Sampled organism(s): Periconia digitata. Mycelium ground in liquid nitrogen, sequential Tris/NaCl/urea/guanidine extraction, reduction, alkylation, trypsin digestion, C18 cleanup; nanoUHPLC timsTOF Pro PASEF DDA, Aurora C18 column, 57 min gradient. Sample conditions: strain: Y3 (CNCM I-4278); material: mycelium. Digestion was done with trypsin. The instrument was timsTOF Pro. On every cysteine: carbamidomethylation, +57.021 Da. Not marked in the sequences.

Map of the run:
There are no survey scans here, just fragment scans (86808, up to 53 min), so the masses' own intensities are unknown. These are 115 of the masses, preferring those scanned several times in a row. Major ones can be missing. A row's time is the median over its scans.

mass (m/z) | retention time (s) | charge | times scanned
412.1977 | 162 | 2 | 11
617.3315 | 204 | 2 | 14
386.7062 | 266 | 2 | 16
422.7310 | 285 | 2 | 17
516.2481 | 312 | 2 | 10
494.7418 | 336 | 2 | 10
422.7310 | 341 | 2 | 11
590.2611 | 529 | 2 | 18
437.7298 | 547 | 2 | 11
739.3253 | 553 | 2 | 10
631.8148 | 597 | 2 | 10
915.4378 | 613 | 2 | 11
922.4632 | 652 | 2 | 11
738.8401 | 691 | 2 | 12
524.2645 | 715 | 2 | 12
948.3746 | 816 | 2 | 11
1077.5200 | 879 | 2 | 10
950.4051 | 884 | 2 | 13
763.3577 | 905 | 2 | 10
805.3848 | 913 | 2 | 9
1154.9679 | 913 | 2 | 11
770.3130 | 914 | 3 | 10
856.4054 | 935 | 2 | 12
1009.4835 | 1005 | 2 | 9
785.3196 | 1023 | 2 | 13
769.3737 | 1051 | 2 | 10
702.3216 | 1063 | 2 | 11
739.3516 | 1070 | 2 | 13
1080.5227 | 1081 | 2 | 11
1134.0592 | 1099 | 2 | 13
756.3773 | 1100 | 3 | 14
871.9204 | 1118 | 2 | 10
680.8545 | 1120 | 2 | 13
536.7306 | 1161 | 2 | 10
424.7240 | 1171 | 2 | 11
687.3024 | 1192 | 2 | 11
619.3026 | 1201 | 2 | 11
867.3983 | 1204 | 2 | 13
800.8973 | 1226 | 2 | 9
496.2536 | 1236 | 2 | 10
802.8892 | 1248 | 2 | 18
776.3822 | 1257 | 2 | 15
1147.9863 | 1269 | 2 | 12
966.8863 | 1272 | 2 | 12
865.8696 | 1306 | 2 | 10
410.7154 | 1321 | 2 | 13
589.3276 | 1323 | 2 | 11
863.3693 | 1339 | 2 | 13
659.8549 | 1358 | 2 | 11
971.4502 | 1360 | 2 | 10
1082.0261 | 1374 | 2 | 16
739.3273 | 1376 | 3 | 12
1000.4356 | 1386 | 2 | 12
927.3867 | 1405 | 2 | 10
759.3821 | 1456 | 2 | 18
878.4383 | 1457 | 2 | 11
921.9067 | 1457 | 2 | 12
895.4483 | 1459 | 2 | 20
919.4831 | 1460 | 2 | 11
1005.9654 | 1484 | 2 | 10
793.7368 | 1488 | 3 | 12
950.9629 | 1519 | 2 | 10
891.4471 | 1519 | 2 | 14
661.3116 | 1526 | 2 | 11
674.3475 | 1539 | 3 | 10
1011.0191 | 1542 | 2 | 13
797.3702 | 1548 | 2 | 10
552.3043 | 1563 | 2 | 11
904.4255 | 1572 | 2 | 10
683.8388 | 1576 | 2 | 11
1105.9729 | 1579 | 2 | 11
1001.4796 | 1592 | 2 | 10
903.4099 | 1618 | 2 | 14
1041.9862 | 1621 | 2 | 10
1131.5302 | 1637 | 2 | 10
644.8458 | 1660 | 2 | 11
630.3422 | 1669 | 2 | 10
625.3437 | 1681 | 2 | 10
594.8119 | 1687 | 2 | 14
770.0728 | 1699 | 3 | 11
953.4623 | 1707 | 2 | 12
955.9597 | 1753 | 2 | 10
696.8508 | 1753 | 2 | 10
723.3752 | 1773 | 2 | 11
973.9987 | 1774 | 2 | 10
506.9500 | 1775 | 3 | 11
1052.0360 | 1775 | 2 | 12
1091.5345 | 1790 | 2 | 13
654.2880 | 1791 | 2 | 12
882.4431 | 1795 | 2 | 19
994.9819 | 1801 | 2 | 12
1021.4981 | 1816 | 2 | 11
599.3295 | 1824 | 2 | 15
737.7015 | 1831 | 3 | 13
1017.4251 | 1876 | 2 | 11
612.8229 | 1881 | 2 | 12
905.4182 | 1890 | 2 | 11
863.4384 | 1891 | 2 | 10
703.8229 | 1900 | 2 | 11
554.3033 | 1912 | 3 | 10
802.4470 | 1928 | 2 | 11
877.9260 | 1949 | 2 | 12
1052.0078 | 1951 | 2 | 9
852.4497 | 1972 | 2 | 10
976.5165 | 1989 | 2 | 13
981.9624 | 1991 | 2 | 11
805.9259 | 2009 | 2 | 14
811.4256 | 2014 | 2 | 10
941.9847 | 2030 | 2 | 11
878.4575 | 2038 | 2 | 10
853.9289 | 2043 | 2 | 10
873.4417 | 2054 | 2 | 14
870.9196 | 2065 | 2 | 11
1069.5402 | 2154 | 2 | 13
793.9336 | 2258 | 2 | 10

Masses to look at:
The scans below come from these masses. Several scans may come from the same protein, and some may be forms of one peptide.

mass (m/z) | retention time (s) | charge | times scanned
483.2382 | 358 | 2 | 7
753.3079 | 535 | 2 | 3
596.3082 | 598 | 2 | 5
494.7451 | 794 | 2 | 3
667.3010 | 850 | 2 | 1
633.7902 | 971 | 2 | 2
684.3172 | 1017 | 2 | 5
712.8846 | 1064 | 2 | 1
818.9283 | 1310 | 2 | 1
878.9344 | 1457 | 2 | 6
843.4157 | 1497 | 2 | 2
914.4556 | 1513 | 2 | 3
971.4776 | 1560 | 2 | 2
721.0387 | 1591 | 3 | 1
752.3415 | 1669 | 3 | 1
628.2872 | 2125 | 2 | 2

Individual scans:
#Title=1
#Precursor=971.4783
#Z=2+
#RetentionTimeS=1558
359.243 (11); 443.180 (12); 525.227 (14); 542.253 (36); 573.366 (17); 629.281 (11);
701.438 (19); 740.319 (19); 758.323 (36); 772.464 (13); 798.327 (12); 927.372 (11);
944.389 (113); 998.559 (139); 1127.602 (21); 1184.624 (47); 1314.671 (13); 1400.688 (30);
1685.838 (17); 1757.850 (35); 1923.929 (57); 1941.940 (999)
Leading candidate: NAAADVSEGEPEAQTLAIR
ID confidence: 99%
Assigned peaks: {"359.243": "y3 +AIR", "573.366": "y5 +TL", "701.438": "y6 +Q", "772.464": "y7 +A", "998.559": "y9 +PE", "1127.602": "y10 +E", "1184.624": "y11 +G", "1400.688": "y13 +SE", "1685.838": "y16 +ADV", "443.180": "b5", "542.253": "b6 +V", "629.281": "b7 +S", "758.323": "b8 +E", "944.389": "b10 +GE", "525.227": "b6-NH3", "740.319": "b8-H2O", "798.327": "b9-NH3", "927.372": "b10-NH3", "1941.940": "precursor"}

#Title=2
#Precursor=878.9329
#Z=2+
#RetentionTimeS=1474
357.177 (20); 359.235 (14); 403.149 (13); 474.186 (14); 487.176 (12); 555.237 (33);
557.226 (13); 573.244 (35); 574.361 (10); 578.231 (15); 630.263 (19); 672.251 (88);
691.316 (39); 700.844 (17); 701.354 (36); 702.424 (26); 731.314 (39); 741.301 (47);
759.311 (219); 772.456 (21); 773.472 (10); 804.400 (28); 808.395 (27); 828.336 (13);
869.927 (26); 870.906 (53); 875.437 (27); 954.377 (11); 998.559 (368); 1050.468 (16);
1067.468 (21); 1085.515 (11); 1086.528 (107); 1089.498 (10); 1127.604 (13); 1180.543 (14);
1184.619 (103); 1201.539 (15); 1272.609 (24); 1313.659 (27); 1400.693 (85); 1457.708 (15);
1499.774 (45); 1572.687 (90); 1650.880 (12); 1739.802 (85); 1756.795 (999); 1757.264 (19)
Compared with scan 1, the neutral mass is about 185.09 Da lighter. Recurring here: scan 1's y3, y7, y9, y10, y11 and y13. Moved by the same mass: scan 1's b8 to 573.244 (b6 here), b10 to 759.311 (b8 here).
Leading candidate: AADVSEGEPEAQTLAIR
ID confidence: 99%
Assigned peaks: {"359.235": "y3 +AIR", "772.456": "y7", "998.559": "y9 +PE", "1127.604": "y10 +E", "1184.619": "y11 +G", "1313.659": "y12 +E", "1400.693": "y13 +S", "700.844": "y13++", "1499.774": "y14 +V", "357.177": "b4", "573.244": "b6 +SE", "630.263": "b7 +G", "759.311": "b8 +E", "555.237": "b6-H2O", "741.301": "b8-H2O", "731.314": "a8", "869.927": "precursor-H2O++"}

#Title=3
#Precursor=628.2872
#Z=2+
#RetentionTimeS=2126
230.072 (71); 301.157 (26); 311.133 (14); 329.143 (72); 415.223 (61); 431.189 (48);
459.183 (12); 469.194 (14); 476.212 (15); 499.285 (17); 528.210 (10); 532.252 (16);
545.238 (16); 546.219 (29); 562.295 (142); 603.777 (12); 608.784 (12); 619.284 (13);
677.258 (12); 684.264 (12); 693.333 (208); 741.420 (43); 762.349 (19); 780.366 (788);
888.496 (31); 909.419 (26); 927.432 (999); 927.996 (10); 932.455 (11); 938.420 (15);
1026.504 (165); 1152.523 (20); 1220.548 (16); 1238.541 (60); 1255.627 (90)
Leading candidate: DNVFSMFGGGPK
ID confidence: 99%
Assigned peaks: {"415.223": "y5", "562.295": "y6 +F", "693.333": "y7 +M", "780.366": "y8 +S", "927.432": "y9 +F", "1026.504": "y10 +V", "329.143": "b3 +DNV", "476.212": "b4 +F", "762.349": "y8-H2O", "909.419": "y9-H2O", "311.133": "b3-H2O", "459.183": "b4-NH3", "546.219": "b5-NH3", "677.258": "b6-NH3", "619.284": "precursor-H2O++"}

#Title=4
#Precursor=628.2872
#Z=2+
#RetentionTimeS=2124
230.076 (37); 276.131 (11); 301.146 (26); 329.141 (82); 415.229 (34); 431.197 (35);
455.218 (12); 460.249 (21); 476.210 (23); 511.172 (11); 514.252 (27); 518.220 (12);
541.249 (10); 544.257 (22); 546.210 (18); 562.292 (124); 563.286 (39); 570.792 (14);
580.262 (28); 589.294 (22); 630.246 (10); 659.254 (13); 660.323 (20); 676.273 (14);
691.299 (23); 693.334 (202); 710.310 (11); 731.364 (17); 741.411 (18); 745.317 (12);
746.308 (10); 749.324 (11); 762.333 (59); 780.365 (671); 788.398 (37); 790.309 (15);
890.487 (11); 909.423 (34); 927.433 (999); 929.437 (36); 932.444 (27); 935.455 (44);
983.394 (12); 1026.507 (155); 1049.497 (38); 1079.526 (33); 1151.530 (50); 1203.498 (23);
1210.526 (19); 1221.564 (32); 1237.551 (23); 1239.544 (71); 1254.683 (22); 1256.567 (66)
Same precursor as scan 3 and at about the same time. Shared peaks include that scan's b3, b4, y5, y6, y7, y8, y9 and y10.
Leading candidate: DNVFSMFGGGPK
ID confidence: 99%
Assigned peaks: {"415.229": "y5", "562.292": "y6 +F", "693.334": "y7 +M", "780.365": "y8 +S", "927.433": "y9 +F", "1026.507": "y10 +V", "230.076": "b2 +DN", "329.141": "b3 +V", "476.210": "b4 +F", "909.423": "y9-H2O", "455.218": "y9-H2O++", "546.210": "b5-NH3", "676.273": "b6-H2O", "301.146": "a3"}

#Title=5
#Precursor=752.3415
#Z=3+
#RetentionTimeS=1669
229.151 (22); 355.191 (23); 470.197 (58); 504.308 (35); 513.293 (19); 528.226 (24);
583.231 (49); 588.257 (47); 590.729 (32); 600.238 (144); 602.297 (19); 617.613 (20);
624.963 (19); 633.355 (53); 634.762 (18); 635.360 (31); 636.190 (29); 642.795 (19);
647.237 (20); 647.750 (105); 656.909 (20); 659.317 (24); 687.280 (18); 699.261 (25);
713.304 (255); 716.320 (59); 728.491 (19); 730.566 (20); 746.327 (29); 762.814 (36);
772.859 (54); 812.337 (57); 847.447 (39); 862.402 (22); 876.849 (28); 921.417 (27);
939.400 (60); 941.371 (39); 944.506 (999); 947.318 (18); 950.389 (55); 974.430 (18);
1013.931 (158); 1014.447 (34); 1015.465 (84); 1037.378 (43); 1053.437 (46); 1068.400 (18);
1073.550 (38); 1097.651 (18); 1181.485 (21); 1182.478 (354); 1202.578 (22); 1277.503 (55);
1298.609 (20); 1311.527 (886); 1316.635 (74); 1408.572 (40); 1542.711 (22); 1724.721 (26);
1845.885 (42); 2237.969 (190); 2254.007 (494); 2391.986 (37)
Leading candidate: KPEDENPENEEPDVEFKPI
ID confidence: 99%
Assigned peaks: {"229.151": "y2 +PI", "504.308": "y4 +FK", "633.355": "y5 +E", "847.447": "y7 +DV", "944.506": "y8 +P", "1073.550": "y9 +E", "1202.578": "y10 +E", "1316.635": "y11 +N", "1542.711": "y13 +PE", "1015.465": "y17++", "355.191": "b3 +KPE", "713.304": "b6 +DEN", "939.400": "b8 +PE", "470.197": "b8++", "1053.437": "b9 +N", "1182.478": "b10 +E", "1311.527": "b11 +E", "1408.572": "b12 +P", "1013.931": "b17++", "1298.609": "y11-H2O", "583.231": "b10-NH3++", "647.750": "b11-NH3++", "941.371": "b16-NH3++", "746.327": "precursor-H2O+++", "588.257": "int PDVEF"}

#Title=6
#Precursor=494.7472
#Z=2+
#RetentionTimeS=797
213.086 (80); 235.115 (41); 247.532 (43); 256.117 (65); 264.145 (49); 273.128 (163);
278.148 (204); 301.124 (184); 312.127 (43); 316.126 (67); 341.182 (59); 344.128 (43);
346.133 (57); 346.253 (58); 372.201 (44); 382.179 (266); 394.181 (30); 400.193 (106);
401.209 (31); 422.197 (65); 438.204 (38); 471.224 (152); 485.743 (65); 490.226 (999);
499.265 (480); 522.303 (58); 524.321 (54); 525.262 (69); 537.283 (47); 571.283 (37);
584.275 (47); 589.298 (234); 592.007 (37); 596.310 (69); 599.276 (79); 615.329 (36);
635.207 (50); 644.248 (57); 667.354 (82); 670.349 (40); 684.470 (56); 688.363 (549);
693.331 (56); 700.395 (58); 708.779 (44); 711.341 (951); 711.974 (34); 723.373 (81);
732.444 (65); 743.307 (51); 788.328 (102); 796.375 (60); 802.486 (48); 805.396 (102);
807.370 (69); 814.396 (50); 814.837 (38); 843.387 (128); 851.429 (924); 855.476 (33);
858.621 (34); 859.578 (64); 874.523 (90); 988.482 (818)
Leading candidate: HYVVPDMK
ID confidence: 99%
Assigned peaks: {"278.148": "y2 +MK", "490.226": "y4 +PD", "589.298": "y5 +V", "688.363": "y6 +V", "851.429": "y7 +Y", "301.124": "b2 +HY", "400.193": "b3 +V", "499.265": "b4 +V", "596.310": "b5 +P", "711.341": "b6 +D", "571.283": "y5-H2O", "670.349": "y6-H2O", "382.179": "b3-H2O", "693.331": "b6-H2O", "273.128": "a2", "372.201": "a3", "485.743": "precursor-H2O++", "988.482": "precursor", "213.086": "int PD"}

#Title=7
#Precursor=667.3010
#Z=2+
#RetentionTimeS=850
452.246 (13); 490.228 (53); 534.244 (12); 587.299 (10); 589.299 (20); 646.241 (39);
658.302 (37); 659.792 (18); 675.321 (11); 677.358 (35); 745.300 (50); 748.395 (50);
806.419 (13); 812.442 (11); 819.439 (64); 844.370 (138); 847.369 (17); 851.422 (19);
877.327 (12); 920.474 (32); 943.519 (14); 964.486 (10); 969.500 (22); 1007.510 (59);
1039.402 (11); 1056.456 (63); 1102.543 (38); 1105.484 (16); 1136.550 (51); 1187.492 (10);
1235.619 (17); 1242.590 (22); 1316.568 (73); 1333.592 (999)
Against scan 6, the neutral mass is about 345.11 Da heavier. Shared peaks include scan 6's y4, y5 and y7. Shifted by that mass: that scan's b2 to 646.241 (b5 here), b3 to 745.300 (b6 here), b4 to 844.370 (b7 here), b6 to 1056.456 (b9 here).
Leading candidate: CANHYVVPDMK
ID confidence: 99%
Assigned peaks: {"490.228": "y4", "589.299": "y5 +V", "851.422": "y7 +YV", "1102.543": "y9 +NH", "587.299": "y10++ +A", "646.241": "b5", "745.300": "b6 +V", "844.370": "b7 +V", "1056.456": "b9 +PD", "1187.492": "b10 +M", "658.302": "precursor-H2O++", "1333.592": "precursor"}

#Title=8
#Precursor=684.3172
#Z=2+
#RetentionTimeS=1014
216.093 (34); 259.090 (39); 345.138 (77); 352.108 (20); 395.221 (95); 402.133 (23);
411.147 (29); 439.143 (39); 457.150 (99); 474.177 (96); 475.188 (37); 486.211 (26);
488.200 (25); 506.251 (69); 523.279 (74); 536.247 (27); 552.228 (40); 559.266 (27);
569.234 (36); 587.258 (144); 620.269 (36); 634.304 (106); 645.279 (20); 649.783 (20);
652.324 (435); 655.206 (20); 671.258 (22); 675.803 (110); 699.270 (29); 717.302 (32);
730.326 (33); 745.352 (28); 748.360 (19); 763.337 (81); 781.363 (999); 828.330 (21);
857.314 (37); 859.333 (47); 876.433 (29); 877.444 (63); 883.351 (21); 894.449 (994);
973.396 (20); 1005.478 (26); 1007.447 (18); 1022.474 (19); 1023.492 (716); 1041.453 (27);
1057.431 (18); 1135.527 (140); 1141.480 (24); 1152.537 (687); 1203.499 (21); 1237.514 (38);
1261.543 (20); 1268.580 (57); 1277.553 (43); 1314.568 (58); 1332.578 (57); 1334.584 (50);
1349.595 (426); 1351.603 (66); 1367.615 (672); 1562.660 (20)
Leading candidate: TNEELEEQTFK
ID confidence: 99%
Assigned peaks: {"395.221": "y3 +TFK", "523.279": "y4 +Q", "652.324": "y5 +E", "781.363": "y6 +E", "894.449": "y7 +L", "1023.492": "y8 +E", "1152.537": "y9 +E", "216.093": "b2 +TN", "345.138": "b3 +E", "474.177": "b4 +E", "587.258": "b5 +L", "973.396": "b8 +EEQ", "506.251": "y4-NH3", "634.304": "y5-H2O", "876.433": "y7-H2O", "1005.478": "y8-H2O", "1135.527": "y9-NH3", "457.150": "b4-NH3", "699.270": "b6-NH3", "828.330": "b7-NH3", "1057.431": "b9-NH3", "1203.499": "b10-H2O", "559.266": "a5", "675.803": "precursor-NH3++", "1367.615": "precursor", "259.090": "int EE", "486.211": "int NEEL"}

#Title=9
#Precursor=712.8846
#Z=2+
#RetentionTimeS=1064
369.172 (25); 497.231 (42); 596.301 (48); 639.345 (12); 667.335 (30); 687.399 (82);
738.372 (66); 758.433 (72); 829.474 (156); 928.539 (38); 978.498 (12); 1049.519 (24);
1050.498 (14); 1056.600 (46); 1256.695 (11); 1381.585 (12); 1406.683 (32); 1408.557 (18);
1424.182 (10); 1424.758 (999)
Leading candidate: PAAEQVAAPSATLAK
ID confidence: 90%
Assigned peaks: {"687.399": "y7", "758.433": "y8 +A", "829.474": "y9 +A", "928.539": "y10 +V", "1056.600": "y11 +Q", "369.172": "b4", "497.231": "b5 +Q", "596.301": "b6 +V", "667.335": "b7 +A", "738.372": "b8 +A", "639.345": "a7", "1424.758": "precursor"}

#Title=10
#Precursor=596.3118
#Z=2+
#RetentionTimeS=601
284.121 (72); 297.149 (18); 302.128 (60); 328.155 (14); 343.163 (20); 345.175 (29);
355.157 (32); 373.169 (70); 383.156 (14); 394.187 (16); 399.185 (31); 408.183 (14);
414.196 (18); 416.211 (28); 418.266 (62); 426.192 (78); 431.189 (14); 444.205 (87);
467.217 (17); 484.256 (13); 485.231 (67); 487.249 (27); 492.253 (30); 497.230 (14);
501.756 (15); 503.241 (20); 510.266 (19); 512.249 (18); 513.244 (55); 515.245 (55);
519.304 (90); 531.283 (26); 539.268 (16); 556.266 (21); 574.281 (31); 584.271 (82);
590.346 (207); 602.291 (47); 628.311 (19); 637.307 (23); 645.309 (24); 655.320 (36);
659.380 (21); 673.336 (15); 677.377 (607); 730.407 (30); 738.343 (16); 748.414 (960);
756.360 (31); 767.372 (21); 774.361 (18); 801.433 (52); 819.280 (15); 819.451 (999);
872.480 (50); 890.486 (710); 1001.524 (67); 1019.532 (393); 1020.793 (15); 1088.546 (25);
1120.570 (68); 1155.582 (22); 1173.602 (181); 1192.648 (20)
Leading candidate: ATEAAASATTAVK
ID confidence: 99%
Assigned peaks: {"418.266": "y4", "519.304": "y5 +T", "590.346": "y6 +A", "677.377": "y7 +S", "748.414": "y8 +A", "819.451": "y9 +A", "890.486": "y10 +A", "1019.532": "y11 +E", "510.266": "y11++", "1120.570": "y12 +T", "302.128": "b3 +ATE", "373.169": "b4 +A", "444.205": "b5 +A", "515.245": "b6 +A", "774.361": "b9 +SAT", "730.407": "y8-H2O", "801.433": "y9-H2O", "872.480": "y10-H2O", "1001.524": "y11-H2O", "501.756": "y11-NH3++", "284.121": "b3-H2O", "355.157": "b4-H2O", "426.192": "b5-H2O", "497.230": "b6-H2O", "584.271": "b7-H2O", "345.175": "a4", "416.211": "a5", "487.249": "a6"}

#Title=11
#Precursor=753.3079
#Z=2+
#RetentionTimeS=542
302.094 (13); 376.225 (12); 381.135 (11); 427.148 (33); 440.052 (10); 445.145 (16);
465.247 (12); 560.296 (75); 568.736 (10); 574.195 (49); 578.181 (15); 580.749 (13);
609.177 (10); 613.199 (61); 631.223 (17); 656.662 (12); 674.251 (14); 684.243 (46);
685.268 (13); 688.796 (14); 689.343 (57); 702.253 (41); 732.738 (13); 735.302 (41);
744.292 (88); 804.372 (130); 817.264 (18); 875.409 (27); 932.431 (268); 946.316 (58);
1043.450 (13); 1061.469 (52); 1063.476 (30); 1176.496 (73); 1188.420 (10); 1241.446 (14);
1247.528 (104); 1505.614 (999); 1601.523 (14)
Leading candidate: EEADEGADEPSGATK
ID confidence: 99%
Assigned peaks: {"376.225": "y4", "560.296": "y6 +PS", "689.343": "y7 +E", "804.372": "y8 +D", "875.409": "y9 +A", "932.431": "y10 +G", "1061.469": "y11 +E", "1176.496": "y12 +D", "1247.528": "y13 +A", "688.796": "y14++ +E", "574.195": "b5", "631.223": "b6 +G", "702.253": "b7 +A", "946.316": "b9 +DE", "1043.450": "y11-H2O", "427.148": "b4-H2O", "613.199": "b6-H2O", "684.243": "b7-H2O", "1505.614": "precursor"}

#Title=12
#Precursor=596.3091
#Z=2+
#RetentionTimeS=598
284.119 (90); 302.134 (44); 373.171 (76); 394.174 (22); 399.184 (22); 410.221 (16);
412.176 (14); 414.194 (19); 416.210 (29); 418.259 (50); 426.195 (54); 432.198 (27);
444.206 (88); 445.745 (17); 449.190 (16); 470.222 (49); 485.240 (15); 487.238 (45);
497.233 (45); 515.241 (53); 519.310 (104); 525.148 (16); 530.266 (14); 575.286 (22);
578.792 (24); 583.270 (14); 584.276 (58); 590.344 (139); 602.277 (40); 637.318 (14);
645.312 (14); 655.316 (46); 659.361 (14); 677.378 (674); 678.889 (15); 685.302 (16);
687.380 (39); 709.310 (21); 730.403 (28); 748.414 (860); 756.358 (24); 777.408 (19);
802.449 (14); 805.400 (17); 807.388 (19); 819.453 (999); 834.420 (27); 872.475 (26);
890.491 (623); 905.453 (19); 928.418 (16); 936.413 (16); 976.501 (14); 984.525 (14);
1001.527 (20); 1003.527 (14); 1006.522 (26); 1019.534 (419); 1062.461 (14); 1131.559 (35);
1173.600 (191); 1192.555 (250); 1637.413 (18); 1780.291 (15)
Same precursor as scan 10 and at about the same time. Recurring here: that scan's y4, y5, y6, y7, y8, y9, y10 and y11.
Leading candidate: ATEAAASATTAVK
ID confidence: 99%
Assigned peaks: {"418.259": "y4", "519.310": "y5 +T", "590.344": "y6 +A", "677.378": "y7 +S", "748.414": "y8 +A", "819.453": "y9 +A", "890.491": "y10 +A", "445.745": "y10++", "1019.534": "y11 +E", "302.134": "b3 +ATE", "373.171": "b4 +A", "444.206": "b5 +A", "515.241": "b6 +A", "602.277": "b7 +S", "659.361": "y7-H2O", "730.403": "y8-H2O", "872.475": "y10-H2O", "1001.527": "y11-H2O", "284.119": "b3-H2O", "426.195": "b5-H2O", "497.233": "b6-H2O", "584.276": "b7-H2O", "655.316": "b8-H2O", "756.358": "b9-H2O", "928.418": "b11-H2O", "416.210": "a5"}

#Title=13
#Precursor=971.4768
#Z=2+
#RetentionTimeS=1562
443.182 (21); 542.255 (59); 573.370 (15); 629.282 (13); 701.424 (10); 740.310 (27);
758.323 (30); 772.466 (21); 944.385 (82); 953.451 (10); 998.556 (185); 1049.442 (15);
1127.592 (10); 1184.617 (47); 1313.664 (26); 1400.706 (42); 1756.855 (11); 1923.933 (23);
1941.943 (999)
Same precursor as scan 1 and at about the same time. The peaks in common include that scan's b10, y5, y6, y7, y9, y10, y11 and y13.
Leading candidate: NAAADVSEGEPEAQTLAIR
ID confidence: 99%
Assigned peaks: {"573.370": "y5", "701.424": "y6 +Q", "772.466": "y7 +A", "998.556": "y9 +PE", "1127.592": "y10 +E", "1184.617": "y11 +G", "1313.664": "y12 +E", "1400.706": "y13 +S", "1756.855": "y17", "443.182": "b5", "542.255": "b6 +V", "629.282": "b7 +S", "758.323": "b8 +E", "944.385": "b10 +GE", "740.310": "b8-H2O", "1941.943": "precursor"}

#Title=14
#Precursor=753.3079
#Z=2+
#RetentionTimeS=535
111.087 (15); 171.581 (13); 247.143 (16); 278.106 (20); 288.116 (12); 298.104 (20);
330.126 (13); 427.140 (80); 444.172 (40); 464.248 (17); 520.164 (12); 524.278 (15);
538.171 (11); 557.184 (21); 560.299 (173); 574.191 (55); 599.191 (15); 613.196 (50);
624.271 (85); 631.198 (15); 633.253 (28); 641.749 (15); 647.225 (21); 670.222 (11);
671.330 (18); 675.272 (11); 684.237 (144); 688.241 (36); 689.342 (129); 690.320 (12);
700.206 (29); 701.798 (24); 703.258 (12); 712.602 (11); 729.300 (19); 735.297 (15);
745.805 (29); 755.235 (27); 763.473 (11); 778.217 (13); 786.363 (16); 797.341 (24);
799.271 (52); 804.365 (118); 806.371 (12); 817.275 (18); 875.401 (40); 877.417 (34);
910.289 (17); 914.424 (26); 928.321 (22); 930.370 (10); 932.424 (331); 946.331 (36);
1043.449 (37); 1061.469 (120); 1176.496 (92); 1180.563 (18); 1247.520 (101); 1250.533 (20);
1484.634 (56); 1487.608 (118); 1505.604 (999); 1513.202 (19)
Same precursor as scan 11 and at about the same time. Recurring here: scan 11's y6, y7, y8, y9, y10, y11, y12 and y13.
Leading candidate: EEADEGADEPSGATK
ID confidence: 99%
Assigned peaks: {"560.299": "y6", "689.342": "y7 +E", "804.365": "y8 +D", "875.401": "y9 +A", "932.424": "y10 +G", "1061.469": "y11 +E", "1176.496": "y12 +D", "1247.520": "y13 +A", "624.271": "y13++", "330.126": "b3 +EEA", "574.191": "b5 +DE", "817.275": "b8 +GAD", "946.331": "b9 +E", "671.330": "y7-H2O", "786.363": "y8-H2O", "914.424": "y10-H2O", "1043.449": "y11-H2O", "427.140": "b4-H2O", "613.196": "b6-H2O", "684.237": "b7-H2O", "799.271": "b8-H2O", "928.321": "b9-H2O", "1505.604": "precursor"}

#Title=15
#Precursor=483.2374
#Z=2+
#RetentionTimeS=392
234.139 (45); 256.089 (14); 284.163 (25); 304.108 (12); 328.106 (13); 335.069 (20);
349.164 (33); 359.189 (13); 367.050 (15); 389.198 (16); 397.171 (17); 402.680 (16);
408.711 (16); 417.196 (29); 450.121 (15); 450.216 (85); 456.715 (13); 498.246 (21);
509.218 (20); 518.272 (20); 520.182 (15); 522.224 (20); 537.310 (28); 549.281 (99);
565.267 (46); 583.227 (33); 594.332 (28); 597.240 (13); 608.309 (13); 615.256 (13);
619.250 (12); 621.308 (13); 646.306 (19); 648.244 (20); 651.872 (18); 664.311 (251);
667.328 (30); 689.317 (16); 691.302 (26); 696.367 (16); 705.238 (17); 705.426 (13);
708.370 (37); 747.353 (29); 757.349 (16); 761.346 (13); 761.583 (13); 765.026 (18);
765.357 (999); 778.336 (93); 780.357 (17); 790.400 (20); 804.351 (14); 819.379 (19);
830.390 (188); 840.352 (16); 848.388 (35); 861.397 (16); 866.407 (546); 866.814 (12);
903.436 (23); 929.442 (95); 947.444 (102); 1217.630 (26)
Leading candidate: VTTDVTDSK
ID confidence: 99%
Assigned peaks: {"450.216": "y4", "549.281": "y5 +V", "664.311": "y6 +D", "765.357": "y7 +T", "866.407": "y8 +T", "417.196": "b4", "819.379": "b8", "646.306": "y6-H2O", "747.353": "y7-H2O", "848.388": "y8-H2O", "284.163": "b3-H2O", "498.246": "b5-H2O", "389.198": "a4"}

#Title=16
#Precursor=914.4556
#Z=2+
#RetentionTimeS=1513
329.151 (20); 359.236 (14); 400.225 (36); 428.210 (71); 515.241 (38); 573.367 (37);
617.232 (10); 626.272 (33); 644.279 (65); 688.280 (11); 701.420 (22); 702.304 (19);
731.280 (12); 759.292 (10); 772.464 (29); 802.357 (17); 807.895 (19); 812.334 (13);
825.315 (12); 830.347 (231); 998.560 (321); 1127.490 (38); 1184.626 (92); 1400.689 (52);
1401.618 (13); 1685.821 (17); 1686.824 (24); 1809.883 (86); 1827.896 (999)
Compared with scan 2, the neutral mass is about 71.05 Da heavier. The peaks in common include scan 2's y3, y7, y9, y11 and y13. Shifted by that mass: scan 2's b6 to 644.279 (b7 here), b8 to 830.347 (b9 here).
Leading candidate: AAADVSEGEPEAQTLAIR
ID confidence: 99%
Assigned peaks: {"359.236": "y3 +AIR", "573.367": "y5 +TL", "701.420": "y6 +Q", "772.464": "y7 +A", "998.560": "y9 +PE", "1184.626": "y11 +GE", "1400.689": "y13 +SE", "807.895": "y15++ +DV", "1685.821": "y16 +A", "428.210": "b5", "515.241": "b6 +S", "644.279": "b7 +E", "830.347": "b9 +GE", "1127.490": "b12 +PEA", "626.272": "b7-H2O", "812.334": "b9-H2O", "1827.896": "precursor", "1686.824": "y16 isotope"}

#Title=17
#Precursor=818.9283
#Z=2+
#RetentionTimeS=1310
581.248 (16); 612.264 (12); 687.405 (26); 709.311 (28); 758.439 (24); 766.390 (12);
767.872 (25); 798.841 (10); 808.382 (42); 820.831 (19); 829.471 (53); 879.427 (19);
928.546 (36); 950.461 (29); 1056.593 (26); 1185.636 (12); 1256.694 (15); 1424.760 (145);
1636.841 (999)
Relative to scan 9, the neutral mass is about 212.09 Da heavier. The peaks in common include that scan's y7, y8, y9, y10 and y11. Shifted by that mass: that scan's b4 to 581.248 (b6 here), b5 to 709.311 (b7 here), b6 to 808.382 (b8 here), b7 to 879.427 (b9 here), b8 to 950.461 (b10 here).
Leading candidate: PDPAAEQVAAPSATLAK
ID confidence: 99%
Assigned peaks: {"687.405": "y7", "758.439": "y8 +A", "829.471": "y9 +A", "928.546": "y10 +V", "1056.593": "y11 +Q", "1185.636": "y12 +E", "1256.694": "y13 +A", "1424.760": "y15 +PA", "581.248": "b6", "709.311": "b7 +Q", "808.382": "b8 +V", "879.427": "b9 +A", "950.461": "b10 +A", "1636.841": "precursor"}

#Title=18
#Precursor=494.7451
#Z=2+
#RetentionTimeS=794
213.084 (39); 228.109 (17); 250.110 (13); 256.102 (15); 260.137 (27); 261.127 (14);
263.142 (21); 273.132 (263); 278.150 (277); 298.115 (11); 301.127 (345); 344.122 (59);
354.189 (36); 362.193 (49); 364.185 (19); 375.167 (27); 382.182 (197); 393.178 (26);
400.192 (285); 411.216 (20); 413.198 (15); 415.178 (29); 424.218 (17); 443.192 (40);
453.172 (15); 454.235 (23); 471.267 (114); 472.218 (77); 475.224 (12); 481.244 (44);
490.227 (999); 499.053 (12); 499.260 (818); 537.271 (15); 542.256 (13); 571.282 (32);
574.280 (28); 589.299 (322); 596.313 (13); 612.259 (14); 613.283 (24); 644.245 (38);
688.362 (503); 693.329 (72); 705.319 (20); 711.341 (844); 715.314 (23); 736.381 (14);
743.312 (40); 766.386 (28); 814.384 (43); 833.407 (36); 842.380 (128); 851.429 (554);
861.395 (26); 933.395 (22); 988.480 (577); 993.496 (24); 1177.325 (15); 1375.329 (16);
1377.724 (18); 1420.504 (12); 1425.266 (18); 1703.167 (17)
Same precursor as scan 6 and at about the same time. Shared peaks include that scan's b4, b5, b6, y2, y4, y5, y6 and y7.
Leading candidate: HYVVPDMK
ID confidence: 99%
Assigned peaks: {"278.150": "y2 +MK", "393.178": "y3 +D", "490.227": "y4 +P", "589.299": "y5 +V", "688.362": "y6 +V", "851.429": "y7 +Y", "301.127": "b2 +HY", "400.192": "b3 +V", "499.260": "b4 +V", "596.313": "b5 +P", "711.341": "b6 +D", "842.380": "b7 +M", "261.127": "y2-NH3", "375.167": "y3-H2O", "472.218": "y4-H2O", "571.282": "y5-H2O", "833.407": "y7-H2O", "382.182": "b3-H2O", "481.244": "b4-H2O", "693.329": "b6-H2O", "273.132": "a2", "471.267": "a4", "814.384": "a7", "988.480": "precursor", "213.084": "int PD", "344.122": "int PDM", "443.192": "int VPDM"}

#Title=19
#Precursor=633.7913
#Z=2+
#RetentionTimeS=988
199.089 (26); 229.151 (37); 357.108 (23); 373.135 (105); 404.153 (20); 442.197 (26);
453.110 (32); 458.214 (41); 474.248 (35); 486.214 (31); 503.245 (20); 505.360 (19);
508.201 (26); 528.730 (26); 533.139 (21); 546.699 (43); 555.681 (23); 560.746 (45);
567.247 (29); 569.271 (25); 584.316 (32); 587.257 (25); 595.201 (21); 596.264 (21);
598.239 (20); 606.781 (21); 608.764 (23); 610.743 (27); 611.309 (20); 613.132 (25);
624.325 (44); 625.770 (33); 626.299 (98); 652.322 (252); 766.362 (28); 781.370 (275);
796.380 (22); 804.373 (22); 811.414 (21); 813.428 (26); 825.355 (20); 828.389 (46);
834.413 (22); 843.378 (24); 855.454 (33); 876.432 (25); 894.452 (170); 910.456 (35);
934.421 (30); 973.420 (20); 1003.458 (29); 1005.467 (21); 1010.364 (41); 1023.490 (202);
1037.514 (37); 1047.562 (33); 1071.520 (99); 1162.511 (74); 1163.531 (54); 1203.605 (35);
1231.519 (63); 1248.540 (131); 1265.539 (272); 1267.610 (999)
Compared with scan 8, this peptide measures about 101.05 Da lighter. Shared peaks include scan 8's y5, y6, y7 and y8. Moved by the same mass: that scan's b4 to 373.135 (b3 here), b5 to 486.214 (b4 here).
Leading candidate: NEELEEQTFK
ID confidence: 99%
Assigned peaks: {"652.322": "y5", "781.370": "y6 +E", "894.452": "y7 +L", "1023.490": "y8 +E", "373.135": "b3 +NEE", "486.214": "b4 +L", "973.420": "b8", "876.432": "y7-H2O", "1005.467": "y8-H2O", "503.245": "y8-H2O++", "598.239": "b5-NH3"}

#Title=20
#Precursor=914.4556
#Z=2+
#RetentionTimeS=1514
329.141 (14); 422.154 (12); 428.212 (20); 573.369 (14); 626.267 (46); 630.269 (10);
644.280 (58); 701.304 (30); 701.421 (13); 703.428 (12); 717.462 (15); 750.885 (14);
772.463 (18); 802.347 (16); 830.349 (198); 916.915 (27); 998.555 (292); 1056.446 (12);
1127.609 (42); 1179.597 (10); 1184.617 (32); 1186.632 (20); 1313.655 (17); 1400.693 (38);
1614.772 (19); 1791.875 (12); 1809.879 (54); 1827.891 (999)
Same precursor as scan 16 and at about the same time. The peaks in common include that scan's b7, b9, y5, y6, y7, y9, y11 and y13.
Leading candidate: AAADVSEGEPEAQTLAIR
ID confidence: 99%
Assigned peaks: {"573.369": "y5", "701.421": "y6 +Q", "772.463": "y7 +A", "998.555": "y9 +PE", "1127.609": "y10 +E", "1184.617": "y11 +G", "1313.655": "y12 +E", "1400.693": "y13 +S", "1614.772": "y15 +DV", "329.141": "b4", "428.212": "b5 +V", "644.280": "b7 +SE", "701.304": "b8 +G", "830.349": "b9 +E", "1056.446": "b11 +PE", "626.267": "b7-H2O", "802.347": "a9", "1827.891": "precursor"}

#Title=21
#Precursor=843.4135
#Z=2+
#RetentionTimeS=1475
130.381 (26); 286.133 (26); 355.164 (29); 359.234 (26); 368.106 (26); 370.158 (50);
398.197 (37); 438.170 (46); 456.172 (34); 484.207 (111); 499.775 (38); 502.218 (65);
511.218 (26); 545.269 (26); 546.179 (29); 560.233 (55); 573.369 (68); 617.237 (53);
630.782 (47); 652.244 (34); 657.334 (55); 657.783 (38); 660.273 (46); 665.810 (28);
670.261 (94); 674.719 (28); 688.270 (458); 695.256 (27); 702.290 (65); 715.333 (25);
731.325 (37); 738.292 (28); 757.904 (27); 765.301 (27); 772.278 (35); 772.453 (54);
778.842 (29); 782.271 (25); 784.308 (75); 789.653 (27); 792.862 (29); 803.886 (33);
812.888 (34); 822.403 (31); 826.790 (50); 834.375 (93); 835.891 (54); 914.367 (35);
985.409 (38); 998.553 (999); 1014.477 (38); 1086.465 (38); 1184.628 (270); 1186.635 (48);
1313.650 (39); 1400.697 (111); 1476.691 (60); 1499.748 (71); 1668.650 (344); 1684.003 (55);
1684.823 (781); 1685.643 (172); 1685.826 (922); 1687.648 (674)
Against scan 2, the neutral mass is about 71.04 Da lighter. Shared peaks include that scan's y3, y7, y9, y11, y12, y13 and y14. Shifted by that mass: that scan's b4 to 286.133 (b3 here), b6 to 502.218 (b5 here), b8 to 688.270 (b7 here).
Leading candidate: ADVSEGEPEAQTLAIR
ID confidence: 99%
Assigned peaks: {"359.234": "y3 +AIR", "573.369": "y5 +TL", "772.453": "y7 +AQ", "998.553": "y9 +PE", "499.775": "y9++", "1184.628": "y11 +GE", "1313.650": "y12 +E", "657.334": "y12++", "1400.697": "y13 +S", "1499.748": "y14 +V", "286.133": "b3 +ADV", "502.218": "b5 +SE", "688.270": "b7 +GE", "914.367": "b9 +PE", "985.409": "b10 +A", "355.164": "b4-H2O", "484.207": "b5-H2O", "670.261": "b7-H2O", "1685.826": "precursor"}

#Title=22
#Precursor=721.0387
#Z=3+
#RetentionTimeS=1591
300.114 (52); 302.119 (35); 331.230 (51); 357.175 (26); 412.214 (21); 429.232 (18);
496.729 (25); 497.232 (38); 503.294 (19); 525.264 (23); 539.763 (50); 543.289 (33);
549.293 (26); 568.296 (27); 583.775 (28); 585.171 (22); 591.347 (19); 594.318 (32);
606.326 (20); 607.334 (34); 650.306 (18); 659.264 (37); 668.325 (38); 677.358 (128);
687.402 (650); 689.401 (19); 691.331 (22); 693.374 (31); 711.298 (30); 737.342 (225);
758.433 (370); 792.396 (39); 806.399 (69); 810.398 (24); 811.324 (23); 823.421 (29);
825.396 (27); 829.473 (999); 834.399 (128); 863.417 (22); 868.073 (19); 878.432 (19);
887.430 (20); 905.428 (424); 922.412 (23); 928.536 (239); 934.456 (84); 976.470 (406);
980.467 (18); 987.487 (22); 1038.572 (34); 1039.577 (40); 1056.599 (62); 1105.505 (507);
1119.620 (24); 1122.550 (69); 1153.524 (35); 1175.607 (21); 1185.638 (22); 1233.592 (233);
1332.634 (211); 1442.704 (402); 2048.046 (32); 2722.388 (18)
Against scan 17, this peptide measures about 524.25 Da heavier. Recurring here: that scan's y7, y8, y9, y10, y11 and y12. Moved by the same mass: scan 17's b6 to 1105.505 (b11 here), b8 to 1332.634 (b13 here).
Leading candidate: (+42.01)-ADAPKPDPAAEQVAAPSATLAK
ID confidence: 99%
Assigned peaks: {"331.230": "y3 +LAK", "687.402": "y7", "758.433": "y8 +A", "829.473": "y9 +A", "928.536": "y10 +V", "1056.599": "y11 +Q", "1185.638": "y12 +E", "2048.046": "y21", "300.114": "b3 +(+42.01)-ADA", "525.264": "b5 +PK", "737.342": "b7 +PD", "834.399": "b8 +P", "905.428": "b9 +A", "976.470": "b10 +A", "1105.505": "b11 +E", "1332.634": "b13 +QV", "1038.572": "y11-H2O", "1039.577": "y11-NH3", "810.398": "y17-NH3++", "887.430": "b9-H2O", "806.399": "a8", "357.175": "int EQV", "412.214": "int DAPK", "497.232": "int PAAEQ"}

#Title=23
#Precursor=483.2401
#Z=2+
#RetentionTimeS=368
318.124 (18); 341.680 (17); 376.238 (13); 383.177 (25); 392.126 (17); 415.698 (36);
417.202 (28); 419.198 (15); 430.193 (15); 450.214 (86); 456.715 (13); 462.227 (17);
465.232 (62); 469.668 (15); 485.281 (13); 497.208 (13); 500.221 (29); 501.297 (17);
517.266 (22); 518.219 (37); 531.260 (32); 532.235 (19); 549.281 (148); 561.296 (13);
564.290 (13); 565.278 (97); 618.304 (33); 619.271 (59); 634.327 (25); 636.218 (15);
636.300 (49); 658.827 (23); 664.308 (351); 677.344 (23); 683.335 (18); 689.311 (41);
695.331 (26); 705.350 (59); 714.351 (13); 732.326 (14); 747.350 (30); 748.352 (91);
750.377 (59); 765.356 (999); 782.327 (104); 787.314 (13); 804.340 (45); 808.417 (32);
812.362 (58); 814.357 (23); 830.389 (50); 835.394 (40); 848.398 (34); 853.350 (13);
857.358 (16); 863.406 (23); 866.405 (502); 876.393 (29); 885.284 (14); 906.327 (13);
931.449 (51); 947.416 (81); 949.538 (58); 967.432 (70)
The same precursor as scan 15 and at about the same time. Recurring here: scan 15's b4, y4, y5, y6, y7 and y8.
Leading candidate: VTTDVTDSK
ID confidence: 99%
Assigned peaks: {"450.214": "y4", "549.281": "y5 +V", "664.308": "y6 +D", "765.356": "y7 +T", "383.177": "y7++", "866.405": "y8 +T", "417.202": "b4", "732.326": "b7 +VTD", "747.350": "y7-H2O", "848.398": "y8-H2O", "318.124": "int TTD"}

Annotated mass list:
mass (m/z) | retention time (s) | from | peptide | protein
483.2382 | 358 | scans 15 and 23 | VTTDVTDSK | RanBD1 domain-containing protein (A0A9W4XTZ3)
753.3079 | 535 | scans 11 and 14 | EEADEGADEPSGATK | RanBD1 domain-containing protein (A0A9W4XTZ3)
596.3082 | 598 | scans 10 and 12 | ATEAAASATTAVK | RanBD1 domain-containing protein (A0A9W4XTZ3)
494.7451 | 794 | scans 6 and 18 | HYVVPDMK | RanBD1 domain-containing protein (A0A9W4XTZ3)
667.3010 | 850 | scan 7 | CANHYVVPDMK | RanBD1 domain-containing protein (A0A9W4XTZ3)
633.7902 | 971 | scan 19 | NEELEEQTFK | RanBD1 domain-containing protein (A0A9W4XTZ3)
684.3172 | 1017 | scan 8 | TNEELEEQTFK | RanBD1 domain-containing protein (A0A9W4XTZ3)
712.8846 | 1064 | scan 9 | PAAEQVAAPSATLAK | RanBD1 domain-containing protein (A0A9W4XTZ3)
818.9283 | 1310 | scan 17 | PDPAAEQVAAPSATLAK | RanBD1 domain-containing protein (A0A9W4XTZ3)
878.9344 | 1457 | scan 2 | AADVSEGEPEAQTLAIR | RanBD1 domain-containing protein (A0A9W4XTZ3)
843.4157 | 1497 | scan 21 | ADVSEGEPEAQTLAIR | RanBD1 domain-containing protein (A0A9W4XTZ3)
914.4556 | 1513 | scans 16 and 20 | AAADVSEGEPEAQTLAIR | RanBD1 domain-containing protein (A0A9W4XTZ3)
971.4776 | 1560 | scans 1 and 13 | NAAADVSEGEPEAQTLAIR | RanBD1 domain-containing protein (A0A9W4XTZ3)
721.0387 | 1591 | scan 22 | (+42.01)-ADAPKPDPAAEQVAAPSATLAK | RanBD1 domain-containing protein (A0A9W4XTZ3)
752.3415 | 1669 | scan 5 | KPEDENPENEEPDVEFKPI | RanBD1 domain-containing protein (A0A9W4XTZ3)
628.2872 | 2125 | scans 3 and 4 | DNVFSMFGGGPK | RanBD1 domain-containing protein (A0A9W4XTZ3)

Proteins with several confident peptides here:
- Scans 1, 2, 3, 4, 5, 6, 7, 8, 9, 10, 11, 12, 13, 14, 15, 16, 17, 18, 19, 20, 21, 22 and 23: 16 peptides of RanBD1 domain-containing protein (PDIGIT_LOCUS5797, A0A9W4XTZ3). These scans cover residues 2-23, 29-37, 53-77, 82-115, 126-136, 183-193 and 207-225 of its 254 residues.